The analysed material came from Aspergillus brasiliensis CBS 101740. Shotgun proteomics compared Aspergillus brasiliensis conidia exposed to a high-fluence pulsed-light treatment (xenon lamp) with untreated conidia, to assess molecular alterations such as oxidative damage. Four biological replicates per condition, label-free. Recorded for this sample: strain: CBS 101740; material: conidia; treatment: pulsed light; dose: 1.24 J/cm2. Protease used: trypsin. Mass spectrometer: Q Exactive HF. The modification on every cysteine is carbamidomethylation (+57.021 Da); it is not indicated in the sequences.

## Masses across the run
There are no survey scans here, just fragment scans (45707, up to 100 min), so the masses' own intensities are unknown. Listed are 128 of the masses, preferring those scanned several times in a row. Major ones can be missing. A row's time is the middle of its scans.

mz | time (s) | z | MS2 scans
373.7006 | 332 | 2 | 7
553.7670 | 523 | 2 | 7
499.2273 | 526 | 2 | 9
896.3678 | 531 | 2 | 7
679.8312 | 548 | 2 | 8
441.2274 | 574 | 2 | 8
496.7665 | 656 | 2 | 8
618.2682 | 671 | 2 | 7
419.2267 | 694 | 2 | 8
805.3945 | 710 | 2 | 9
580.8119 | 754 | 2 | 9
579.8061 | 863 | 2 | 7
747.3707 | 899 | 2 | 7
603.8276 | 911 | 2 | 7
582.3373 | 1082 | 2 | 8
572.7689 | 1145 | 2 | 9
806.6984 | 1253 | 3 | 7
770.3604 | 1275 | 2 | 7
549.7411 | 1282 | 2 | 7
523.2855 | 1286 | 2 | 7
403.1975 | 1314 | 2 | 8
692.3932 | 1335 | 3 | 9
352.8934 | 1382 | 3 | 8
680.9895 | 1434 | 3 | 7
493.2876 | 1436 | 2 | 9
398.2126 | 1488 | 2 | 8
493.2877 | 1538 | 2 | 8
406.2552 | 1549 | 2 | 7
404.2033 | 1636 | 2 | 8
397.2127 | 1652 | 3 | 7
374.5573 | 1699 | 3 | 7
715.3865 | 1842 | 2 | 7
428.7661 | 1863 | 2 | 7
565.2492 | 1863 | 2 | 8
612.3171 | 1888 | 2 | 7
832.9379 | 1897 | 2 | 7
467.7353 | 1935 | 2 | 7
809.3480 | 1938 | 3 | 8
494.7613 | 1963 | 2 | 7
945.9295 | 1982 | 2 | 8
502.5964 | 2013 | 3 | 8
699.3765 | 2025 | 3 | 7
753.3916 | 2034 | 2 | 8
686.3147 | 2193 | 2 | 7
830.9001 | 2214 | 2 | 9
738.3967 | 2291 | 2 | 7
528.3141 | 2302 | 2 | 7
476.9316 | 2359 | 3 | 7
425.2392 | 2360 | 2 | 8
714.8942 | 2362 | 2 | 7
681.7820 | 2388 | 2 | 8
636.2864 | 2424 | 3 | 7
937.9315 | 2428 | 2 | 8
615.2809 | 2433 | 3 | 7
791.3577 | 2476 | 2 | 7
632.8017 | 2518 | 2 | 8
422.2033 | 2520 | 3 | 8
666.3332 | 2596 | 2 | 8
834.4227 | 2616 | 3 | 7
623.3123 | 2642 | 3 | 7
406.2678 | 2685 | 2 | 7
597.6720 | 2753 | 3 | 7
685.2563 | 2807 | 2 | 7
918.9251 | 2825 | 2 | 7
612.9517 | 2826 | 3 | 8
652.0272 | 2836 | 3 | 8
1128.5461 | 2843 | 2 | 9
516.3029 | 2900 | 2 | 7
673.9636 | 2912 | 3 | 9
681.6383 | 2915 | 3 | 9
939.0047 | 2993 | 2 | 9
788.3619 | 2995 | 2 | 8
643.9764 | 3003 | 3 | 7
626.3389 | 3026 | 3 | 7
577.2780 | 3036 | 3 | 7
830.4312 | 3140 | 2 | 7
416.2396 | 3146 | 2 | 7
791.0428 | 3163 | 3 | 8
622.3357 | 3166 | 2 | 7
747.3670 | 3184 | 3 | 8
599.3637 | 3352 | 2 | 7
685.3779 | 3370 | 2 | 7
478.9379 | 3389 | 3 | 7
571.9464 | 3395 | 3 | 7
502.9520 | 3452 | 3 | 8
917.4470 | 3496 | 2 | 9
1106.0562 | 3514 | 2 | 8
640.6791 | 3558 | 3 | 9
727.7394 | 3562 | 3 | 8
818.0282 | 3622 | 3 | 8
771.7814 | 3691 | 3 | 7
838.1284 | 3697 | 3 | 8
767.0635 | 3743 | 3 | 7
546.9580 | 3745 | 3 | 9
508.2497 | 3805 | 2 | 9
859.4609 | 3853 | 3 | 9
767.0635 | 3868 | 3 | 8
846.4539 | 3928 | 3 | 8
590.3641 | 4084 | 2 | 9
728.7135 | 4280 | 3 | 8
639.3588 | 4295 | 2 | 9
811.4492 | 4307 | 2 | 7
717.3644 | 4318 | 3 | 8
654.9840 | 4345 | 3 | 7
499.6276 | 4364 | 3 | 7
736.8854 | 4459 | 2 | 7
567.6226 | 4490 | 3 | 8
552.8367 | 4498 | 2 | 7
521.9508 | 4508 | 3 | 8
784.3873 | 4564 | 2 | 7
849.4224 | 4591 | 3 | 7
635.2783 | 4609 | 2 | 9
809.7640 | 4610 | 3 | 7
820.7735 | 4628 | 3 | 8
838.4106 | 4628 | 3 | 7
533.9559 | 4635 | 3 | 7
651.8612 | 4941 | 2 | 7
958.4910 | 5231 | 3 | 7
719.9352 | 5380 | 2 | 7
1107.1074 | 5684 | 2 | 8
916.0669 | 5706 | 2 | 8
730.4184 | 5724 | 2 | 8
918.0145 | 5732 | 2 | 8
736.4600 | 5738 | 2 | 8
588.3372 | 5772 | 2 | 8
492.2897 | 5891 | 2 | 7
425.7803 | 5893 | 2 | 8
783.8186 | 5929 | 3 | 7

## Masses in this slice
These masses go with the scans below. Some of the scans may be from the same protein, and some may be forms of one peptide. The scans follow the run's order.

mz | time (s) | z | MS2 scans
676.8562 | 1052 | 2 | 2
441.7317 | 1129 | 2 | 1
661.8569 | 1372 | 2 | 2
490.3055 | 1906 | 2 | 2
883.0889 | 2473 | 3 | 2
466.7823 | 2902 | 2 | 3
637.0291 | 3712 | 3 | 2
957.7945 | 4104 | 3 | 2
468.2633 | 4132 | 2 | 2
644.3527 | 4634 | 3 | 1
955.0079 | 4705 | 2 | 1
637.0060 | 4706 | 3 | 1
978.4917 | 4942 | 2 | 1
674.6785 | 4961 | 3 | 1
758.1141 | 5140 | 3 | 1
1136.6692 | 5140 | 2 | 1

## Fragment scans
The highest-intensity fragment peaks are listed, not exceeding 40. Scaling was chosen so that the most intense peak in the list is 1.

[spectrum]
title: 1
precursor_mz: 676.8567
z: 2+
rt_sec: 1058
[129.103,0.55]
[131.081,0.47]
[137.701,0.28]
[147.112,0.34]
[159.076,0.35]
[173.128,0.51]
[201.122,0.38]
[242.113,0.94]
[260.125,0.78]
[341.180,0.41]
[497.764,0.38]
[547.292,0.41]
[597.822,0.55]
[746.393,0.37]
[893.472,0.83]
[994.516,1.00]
Leading candidate: SATVTFEKEAAAK - 0.99
Protein: RRM domain-containing protein (ASPBRDRAFT_43218, A0A1L9UJI4)
Fragment matches:
129.103,y1-18
131.081,a2
147.112,y1
159.076,b2
201.122,y2-17
242.113,b3-18
260.125,b3
341.180,b4-18
497.764,y9^2
547.292,y10^2
597.822,y11^2
746.393,y7
893.472,y8
994.516,y9

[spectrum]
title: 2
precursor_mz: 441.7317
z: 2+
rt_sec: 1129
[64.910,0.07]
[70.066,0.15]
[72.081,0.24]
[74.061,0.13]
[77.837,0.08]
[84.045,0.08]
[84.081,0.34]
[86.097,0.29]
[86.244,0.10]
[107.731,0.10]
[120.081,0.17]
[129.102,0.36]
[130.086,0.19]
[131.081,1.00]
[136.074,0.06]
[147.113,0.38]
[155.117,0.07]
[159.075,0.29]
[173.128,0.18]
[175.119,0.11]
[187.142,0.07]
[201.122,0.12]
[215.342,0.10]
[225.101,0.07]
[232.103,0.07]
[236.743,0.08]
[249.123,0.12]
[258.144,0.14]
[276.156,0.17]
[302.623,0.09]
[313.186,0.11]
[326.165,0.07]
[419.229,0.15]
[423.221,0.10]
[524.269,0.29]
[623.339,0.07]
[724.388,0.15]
Against scan 1, this peptide measures about 470.25 Da lighter. Shared peaks include scan 1's b2 and y1. Moved by the same mass: that scan's y8 to 423.221 (y3 here), y9 to 524.269 (y4 here).
Leading candidate: SATVTFEK - 0.99
Protein: RRM domain-containing protein (ASPBRDRAFT_43218, A0A1L9UJI4)
Fragment matches:
72.081,V immonium
74.061,T immonium
84.045,E-18 immonium
84.081,K-17 immonium
120.081,F immonium
129.102,y1-18
130.086,y1-17
131.081,a2
147.113,y1
159.075,b2
173.128,internal-TV-28
201.122,internal-TV
249.123,internal-TF
258.144,y2-18
276.156,y2
423.221,y3
524.269,y4
623.339,y5
724.388,y6

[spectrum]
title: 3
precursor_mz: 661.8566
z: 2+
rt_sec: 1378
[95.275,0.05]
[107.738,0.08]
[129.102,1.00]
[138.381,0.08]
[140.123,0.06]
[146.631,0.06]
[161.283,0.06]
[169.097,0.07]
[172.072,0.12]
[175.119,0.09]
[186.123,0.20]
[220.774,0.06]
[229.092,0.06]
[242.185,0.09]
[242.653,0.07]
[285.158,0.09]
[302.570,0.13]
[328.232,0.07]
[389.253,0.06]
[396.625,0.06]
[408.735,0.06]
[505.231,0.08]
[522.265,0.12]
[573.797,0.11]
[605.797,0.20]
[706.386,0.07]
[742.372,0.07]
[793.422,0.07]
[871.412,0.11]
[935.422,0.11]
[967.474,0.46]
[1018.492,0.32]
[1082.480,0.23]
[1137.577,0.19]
Leading candidate: GKGISSSALPYSR - 0.99
Protein: Small ribosomal subunit protein uS15 N-terminal domain-containing protein (ASPBRDRAFT_195114, A0A1L9UL05)
Fragment matches:
169.097,b2-17
175.119,y1
186.123,b2
505.231,y4-17
522.265,y4
706.386,y6
793.422,y7
967.474,y9
1137.577,y11

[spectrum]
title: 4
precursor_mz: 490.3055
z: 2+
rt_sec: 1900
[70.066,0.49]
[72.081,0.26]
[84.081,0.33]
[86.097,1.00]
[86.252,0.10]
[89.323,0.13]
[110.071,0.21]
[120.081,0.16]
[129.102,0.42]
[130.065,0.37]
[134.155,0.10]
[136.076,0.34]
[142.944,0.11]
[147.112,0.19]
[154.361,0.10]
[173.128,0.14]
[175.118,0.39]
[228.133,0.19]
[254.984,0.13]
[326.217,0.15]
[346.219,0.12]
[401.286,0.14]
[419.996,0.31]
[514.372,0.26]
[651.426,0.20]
Leading candidate: LNTHLLLR - 0.99
Protein: glutamate--tRNA ligase (ASPBRDRAFT_157151, A0A1L9UCD9)
Fragment matches:
86.097,L/I immonium
110.071,H immonium
175.118,y1
228.133,b2
326.217,y5^2
401.286,y3
514.372,y4
651.426,y5

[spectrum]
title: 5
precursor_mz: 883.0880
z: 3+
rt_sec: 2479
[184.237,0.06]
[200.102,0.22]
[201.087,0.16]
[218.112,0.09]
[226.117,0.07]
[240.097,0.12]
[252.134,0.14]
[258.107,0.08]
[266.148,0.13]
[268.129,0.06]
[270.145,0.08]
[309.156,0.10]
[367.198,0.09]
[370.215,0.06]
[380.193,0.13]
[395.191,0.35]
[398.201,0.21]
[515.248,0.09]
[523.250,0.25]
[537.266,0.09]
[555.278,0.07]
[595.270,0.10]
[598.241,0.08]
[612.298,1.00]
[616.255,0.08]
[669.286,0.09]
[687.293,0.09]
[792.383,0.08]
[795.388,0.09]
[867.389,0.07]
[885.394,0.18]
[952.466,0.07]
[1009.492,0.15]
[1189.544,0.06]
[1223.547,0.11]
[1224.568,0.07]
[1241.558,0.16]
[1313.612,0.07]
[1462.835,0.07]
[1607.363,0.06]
Leading candidate: ATAEGGEAPTPSTAPATQPAGTAPPAEQA - 0.90
Protein: RRM domain-containing protein (ASPBRDRAFT_43218, A0A1L9UJI4)
Fragment matches:
200.102,y2-18
201.087,y2-17
218.112,y2
226.117,b3-18
240.097,internal-EQ-18
252.134,internal-APT-18
258.107,internal-EQ
266.148,internal-APP
270.145,internal-APT
367.198,internal-APTP
395.191,internal-PPAE
398.201,internal-PATQ
515.248,y5
523.250,internal-PPAEQ
555.278,internal-PTPSTA
595.270,y6-17
598.241,b7-18
612.298,y6
616.255,b7
669.286,b8-18
687.293,b8
867.389,b10-18
885.394,b10
1009.492,y11
1223.547,b14-18
1241.558,b14

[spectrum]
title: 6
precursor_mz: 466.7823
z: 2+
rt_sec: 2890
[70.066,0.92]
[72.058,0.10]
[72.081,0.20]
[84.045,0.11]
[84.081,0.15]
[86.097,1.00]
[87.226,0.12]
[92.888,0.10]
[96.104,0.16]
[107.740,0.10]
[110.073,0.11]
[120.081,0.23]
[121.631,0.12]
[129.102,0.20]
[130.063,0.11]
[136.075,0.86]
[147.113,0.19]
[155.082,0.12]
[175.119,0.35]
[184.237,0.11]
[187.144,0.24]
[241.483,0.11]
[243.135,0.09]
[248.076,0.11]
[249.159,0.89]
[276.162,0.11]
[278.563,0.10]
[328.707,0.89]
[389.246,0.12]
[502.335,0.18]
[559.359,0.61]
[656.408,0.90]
Leading candidate: YIPGLLTR - 0.99
Protein: Mannose-6-phosphate isomerase (ASPBRDRAFT_127322, A0A1L9UHV0)
Fragment matches:
70.066,P immonium
86.097,L/I immonium
136.075,Y immonium
155.082,internal-PG
175.119,y1
249.159,a2
276.162,y2
328.707,y6^2
389.246,y3
502.335,y4
559.359,y5
656.408,y6

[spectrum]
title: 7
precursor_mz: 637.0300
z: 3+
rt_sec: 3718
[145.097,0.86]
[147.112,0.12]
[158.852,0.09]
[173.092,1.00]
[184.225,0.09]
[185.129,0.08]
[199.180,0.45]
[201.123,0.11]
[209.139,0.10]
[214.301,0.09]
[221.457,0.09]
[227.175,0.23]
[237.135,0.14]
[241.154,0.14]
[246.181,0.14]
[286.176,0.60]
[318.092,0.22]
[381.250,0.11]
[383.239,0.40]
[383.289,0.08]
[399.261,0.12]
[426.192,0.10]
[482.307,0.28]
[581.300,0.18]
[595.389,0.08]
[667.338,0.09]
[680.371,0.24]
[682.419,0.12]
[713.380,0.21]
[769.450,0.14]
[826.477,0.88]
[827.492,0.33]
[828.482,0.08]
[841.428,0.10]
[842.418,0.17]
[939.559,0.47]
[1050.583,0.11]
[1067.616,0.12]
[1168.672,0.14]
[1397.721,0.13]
Leading candidate: TALLLDNTQLGSSIVHVK - 0.99
Protein: RRM domain-containing protein (ASPBRDRAFT_43218, A0A1L9UJI4)
Fragment matches:
145.097,a2
147.112,y1
173.092,b2
185.129,internal-AL
199.180,internal-LL-28
201.123,internal-SI
209.139,internal-VH-28
227.175,internal-LL
237.135,internal-VH
246.181,y2
286.176,b3
381.250,b4-18
383.239,y3
399.261,b4
482.307,y4
595.389,y5
682.419,y6
769.450,y7
826.477,y8
939.559,y9
1050.583,y10-17
1067.616,y10
1168.672,y11

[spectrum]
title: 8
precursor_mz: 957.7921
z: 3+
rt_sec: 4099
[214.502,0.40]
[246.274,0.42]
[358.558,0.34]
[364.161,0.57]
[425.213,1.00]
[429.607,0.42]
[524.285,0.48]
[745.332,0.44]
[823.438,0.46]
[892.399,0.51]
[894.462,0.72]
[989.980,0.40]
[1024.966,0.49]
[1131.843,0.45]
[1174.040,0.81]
Leading candidate: STVHVEGIAPATTDKEVQDFFSFCGK as its M+1 isotope - 0.90
Protein: RRM domain-containing protein (ASPBRDRAFT_43218, A0A1L9UJI4)
Fragment matches:
364.161,y3
425.213,b4
524.285,b5
745.332,y6
823.438,b8
892.399,y7
894.462,b9
989.980,b19^2
1174.040,y21^2

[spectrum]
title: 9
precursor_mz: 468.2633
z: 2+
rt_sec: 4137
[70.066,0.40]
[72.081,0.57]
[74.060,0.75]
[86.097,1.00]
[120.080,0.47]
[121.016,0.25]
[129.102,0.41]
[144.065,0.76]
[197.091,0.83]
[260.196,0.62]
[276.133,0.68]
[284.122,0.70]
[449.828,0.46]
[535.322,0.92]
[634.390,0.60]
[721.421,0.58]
Leading candidate: [+42.0106]-TASVFQLK - 0.99
Protein: Mannose-6-phosphate isomerase (ASPBRDRAFT_127322, A0A1L9UHV0)
Fragment matches:
72.081,V immonium
74.060,T immonium
86.097,L/I immonium
120.080,F immonium
129.102,y1-18
144.065,b1
197.091,b2-18
260.196,y2
276.133,internal-FQ
284.122,b3-18
535.322,y4
634.390,y5
721.421,y6

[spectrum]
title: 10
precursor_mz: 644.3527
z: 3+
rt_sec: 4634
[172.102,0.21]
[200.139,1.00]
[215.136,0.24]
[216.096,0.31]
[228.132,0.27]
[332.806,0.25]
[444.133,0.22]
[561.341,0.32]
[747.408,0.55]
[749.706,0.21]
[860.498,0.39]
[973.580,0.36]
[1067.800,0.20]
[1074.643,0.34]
Leading candidate: NITNLDWTLIWATNKK - 0.90
Protein: glutamate--tRNA ligase (ASPBRDRAFT_157151, A0A1L9UCD9)
Fragment matches:
200.139,a2
215.136,internal-IT
216.096,internal-TN
228.132,b2
561.341,y5
747.408,y6
860.498,y7
973.580,y8
1074.643,y9

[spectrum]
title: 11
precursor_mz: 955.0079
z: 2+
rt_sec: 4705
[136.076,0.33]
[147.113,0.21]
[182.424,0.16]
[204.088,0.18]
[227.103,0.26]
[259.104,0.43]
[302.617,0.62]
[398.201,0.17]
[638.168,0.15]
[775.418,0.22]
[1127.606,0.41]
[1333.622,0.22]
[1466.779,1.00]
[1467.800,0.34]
Leading candidate: SNGLAPELPEDLYHLIK - 0.90
Protein: Small ribosomal subunit protein uS15 N-terminal domain-containing protein (ASPBRDRAFT_195114, A0A1L9UL05)
Fragment matches:
136.076,Y immonium
147.113,y1
227.103,internal-PE
259.104,b3
1127.606,y9
1466.779,y12

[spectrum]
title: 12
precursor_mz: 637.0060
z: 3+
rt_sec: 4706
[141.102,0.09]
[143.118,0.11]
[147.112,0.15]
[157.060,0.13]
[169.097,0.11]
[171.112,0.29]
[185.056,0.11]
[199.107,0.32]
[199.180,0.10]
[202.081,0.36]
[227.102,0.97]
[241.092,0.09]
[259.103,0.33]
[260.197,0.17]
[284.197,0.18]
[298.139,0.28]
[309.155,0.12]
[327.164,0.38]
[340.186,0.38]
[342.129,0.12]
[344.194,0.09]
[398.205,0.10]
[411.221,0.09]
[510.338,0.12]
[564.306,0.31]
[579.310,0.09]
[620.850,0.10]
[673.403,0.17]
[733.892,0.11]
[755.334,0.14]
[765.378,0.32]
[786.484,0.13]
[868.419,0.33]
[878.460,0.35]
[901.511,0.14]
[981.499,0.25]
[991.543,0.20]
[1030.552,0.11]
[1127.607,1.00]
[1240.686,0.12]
Same neutral mass as scan 11, at another charge and at about the same time. Shared peaks include that scan's b3, y1 and y9.
Leading candidate: SNGLAPELPEDLYHLIK - 0.99
Protein: Small ribosomal subunit protein uS15 N-terminal domain-containing protein (ASPBRDRAFT_195114, A0A1L9UL05)
Fragment matches:
141.102,internal-AP-28
147.112,y1
169.097,internal-AP
185.056,b2-17
199.107,internal-PE-28
202.081,b2
227.102,internal-PE
241.092,b3-18
259.103,b3
260.197,y2
298.139,internal-APE
340.186,internal-PEL
342.129,internal-PED
411.221,internal-LAPE
510.338,y4
564.306,y9^2
620.850,y10^2
673.403,y5
733.892,y12^2
755.334,internal-PEDLYH
765.378,b8-17
786.484,y6
901.511,y7
1030.552,y8
1127.607,y9
1240.686,y10
Likely interfering peptide: VAILIADGFDLK, charge 2, m/z 637.87; its peaks: b2 171.112, b3 284.197, y5 579.310, y8 878.460, y9 991.543

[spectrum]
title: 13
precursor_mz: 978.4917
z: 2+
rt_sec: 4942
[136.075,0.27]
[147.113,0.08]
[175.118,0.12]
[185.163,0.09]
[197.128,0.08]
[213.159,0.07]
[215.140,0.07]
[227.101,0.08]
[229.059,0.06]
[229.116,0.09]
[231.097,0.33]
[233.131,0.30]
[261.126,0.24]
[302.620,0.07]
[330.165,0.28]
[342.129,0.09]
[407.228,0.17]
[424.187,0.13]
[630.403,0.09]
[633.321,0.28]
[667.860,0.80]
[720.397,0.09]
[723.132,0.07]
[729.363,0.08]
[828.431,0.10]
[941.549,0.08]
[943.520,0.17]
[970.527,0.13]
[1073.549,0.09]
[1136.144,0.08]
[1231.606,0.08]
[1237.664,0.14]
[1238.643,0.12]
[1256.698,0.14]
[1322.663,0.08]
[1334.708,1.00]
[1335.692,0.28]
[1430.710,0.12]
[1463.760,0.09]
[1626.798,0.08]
Leading candidate: TEVYEPPFSEFSVLGVR - 0.90
Protein: Mannose-6-phosphate isomerase (ASPBRDRAFT_127322, A0A1L9UHV0)
Fragment matches:
136.075,Y immonium
175.118,y1
185.163,internal-VL-28
213.159,internal-VL
227.101,internal-EP
229.116,internal-EV
231.097,b2
330.165,b3
630.403,y6
667.860,y12^2
1237.664,y11
1334.708,y12
1463.760,y13
1626.798,y14

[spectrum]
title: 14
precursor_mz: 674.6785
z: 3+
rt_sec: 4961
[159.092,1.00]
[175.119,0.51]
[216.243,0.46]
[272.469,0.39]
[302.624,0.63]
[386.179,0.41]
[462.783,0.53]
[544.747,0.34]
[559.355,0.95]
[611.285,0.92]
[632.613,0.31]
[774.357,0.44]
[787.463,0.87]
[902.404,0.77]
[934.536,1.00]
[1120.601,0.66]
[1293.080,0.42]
Leading candidate: DRNPQYQWFLDTLGLR - 0.99
Protein: glutamate--tRNA ligase (ASPBRDRAFT_157151, A0A1L9UCD9)
Fragment matches:
159.092,W immonium
175.119,y1
386.179,b3
544.747,b8^2
559.355,y5
611.285,b5
774.357,b6
787.463,y7
902.404,b7
934.536,y8
1120.601,y9

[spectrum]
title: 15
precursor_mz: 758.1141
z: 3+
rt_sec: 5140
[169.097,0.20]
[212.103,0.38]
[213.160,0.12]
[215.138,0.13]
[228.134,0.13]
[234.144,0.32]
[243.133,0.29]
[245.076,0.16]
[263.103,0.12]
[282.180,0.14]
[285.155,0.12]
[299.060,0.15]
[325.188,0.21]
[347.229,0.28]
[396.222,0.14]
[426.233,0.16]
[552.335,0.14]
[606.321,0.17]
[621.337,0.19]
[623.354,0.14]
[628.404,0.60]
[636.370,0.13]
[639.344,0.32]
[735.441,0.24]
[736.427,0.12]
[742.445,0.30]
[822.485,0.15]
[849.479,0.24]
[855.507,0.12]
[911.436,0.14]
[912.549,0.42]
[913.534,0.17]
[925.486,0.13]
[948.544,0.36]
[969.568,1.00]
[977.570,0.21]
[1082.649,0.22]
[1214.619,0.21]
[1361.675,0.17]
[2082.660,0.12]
Leading candidate: AAAPNLTPIVLELGGINPAIISK - 0.90
Protein: Aldehyde dehydrogenase (ASPBRDRAFT_455429, A0A1L9USB8)
Fragment matches:
169.097,internal-AP
212.103,internal-PN
213.160,internal-IV
215.138,internal-LT
228.134,internal-NL
234.144,y2
243.133,internal-LE
282.180,internal-PAI
285.155,internal-GIN
325.188,internal-PNL
347.229,y3
396.222,internal-APNL
426.233,internal-PNLT
552.335,internal-PIVLE
621.337,b7-18
628.404,y6
636.370,internal-PNLTPI
639.344,b7
742.445,y7
849.479,b9
912.549,y9
948.544,b10
969.568,y10
1082.649,y11

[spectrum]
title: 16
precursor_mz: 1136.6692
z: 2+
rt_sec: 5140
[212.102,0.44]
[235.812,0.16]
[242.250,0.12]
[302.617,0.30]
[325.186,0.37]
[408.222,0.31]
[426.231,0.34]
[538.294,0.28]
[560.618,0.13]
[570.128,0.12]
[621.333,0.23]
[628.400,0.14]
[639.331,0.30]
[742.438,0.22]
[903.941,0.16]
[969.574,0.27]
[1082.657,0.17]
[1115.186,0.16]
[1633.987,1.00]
The same neutral mass as scan 15, at another charge and at about the same time. Recurring here: that scan's y6, y7, y10 and y11.
Leading candidate: AAAPNLTPIVLELGGINPAIISK - 0.90
Protein: Aldehyde dehydrogenase (ASPBRDRAFT_455429, A0A1L9USB8)
Fragment matches:
212.102,internal-PN
325.186,internal-PNL
426.231,internal-PNLT
538.294,b6
621.333,b7-18
628.400,y6
742.438,y7
969.574,y10
1082.657,y11
1633.987,y16

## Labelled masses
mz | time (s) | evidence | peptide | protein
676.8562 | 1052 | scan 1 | SATVTFEKEAAAK | RRM domain-containing protein (A0A1L9UJI4)
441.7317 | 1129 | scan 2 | SATVTFEK | RRM domain-containing protein (A0A1L9UJI4)
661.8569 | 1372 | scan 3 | GKGISSSALPYSR | Small ribosomal subunit protein uS15 N-terminal domain-containing protein (A0A1L9UL05)
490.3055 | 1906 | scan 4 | LNTHLLLR | glutamate--tRNA ligase (A0A1L9UCD9)
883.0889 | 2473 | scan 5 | ATAEGGEAPTPSTAPATQPAGTAPPAEQA | RRM domain-containing protein (A0A1L9UJI4)
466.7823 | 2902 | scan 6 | YIPGLLTR | Mannose-6-phosphate isomerase (A0A1L9UHV0)
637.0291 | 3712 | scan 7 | TALLLDNTQLGSSIVHVK | RRM domain-containing protein (A0A1L9UJI4)
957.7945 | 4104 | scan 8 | STVHVEGIAPATTDKEVQDFFSFCGK as its M+1 isotope | RRM domain-containing protein (A0A1L9UJI4)
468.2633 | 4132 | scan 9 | [+42.0106]-TASVFQLK | Mannose-6-phosphate isomerase (A0A1L9UHV0)
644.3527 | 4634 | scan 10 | NITNLDWTLIWATNKK | glutamate--tRNA ligase (A0A1L9UCD9)
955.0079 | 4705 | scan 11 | SNGLAPELPEDLYHLIK | Small ribosomal subunit protein uS15 N-terminal domain-containing protein (A0A1L9UL05)
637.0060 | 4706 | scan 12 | SNGLAPELPEDLYHLIK | Small ribosomal subunit protein uS15 N-terminal domain-containing protein (A0A1L9UL05)
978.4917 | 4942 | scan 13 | TEVYEPPFSEFSVLGVR | Mannose-6-phosphate isomerase (A0A1L9UHV0)
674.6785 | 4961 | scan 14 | DRNPQYQWFLDTLGLR | glutamate--tRNA ligase (A0A1L9UCD9)
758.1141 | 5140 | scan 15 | AAAPNLTPIVLELGGINPAIISK | Aldehyde dehydrogenase (A0A1L9USB8)
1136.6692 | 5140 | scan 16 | AAAPNLTPIVLELGGINPAIISK | Aldehyde dehydrogenase (A0A1L9USB8)

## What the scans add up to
- Scans 1, 2, 5, 7 and 8: 5 peptides of RRM domain-containing protein (ASPBRDRAFT_43218, A0A1L9UJI4). These scans cover residues 5-30, 48-78 and 229-257 of its 257 residues.
- Scans 3, 11 and 12: 2 peptides of Small ribosomal subunit protein uS15 N-terminal domain-containing protein (ASPBRDRAFT_195114, A0A1L9UL05). These scans cover residues 8-20 and 77-93 of its 151 residues.
- Scans 4, 10 and 14: 3 peptides of glutamate--tRNA ligase (ASPBRDRAFT_157151, A0A1L9UCD9). These scans cover residues 114-121, 412-427 and 494-509 of its 712 residues.
- Scans 6, 9 and 13: 3 peptides of Mannose-6-phosphate isomerase (ASPBRDRAFT_127322, A0A1L9UHV0). These scans cover residues 2-9, 236-243 and 344-360 of its 428 residues.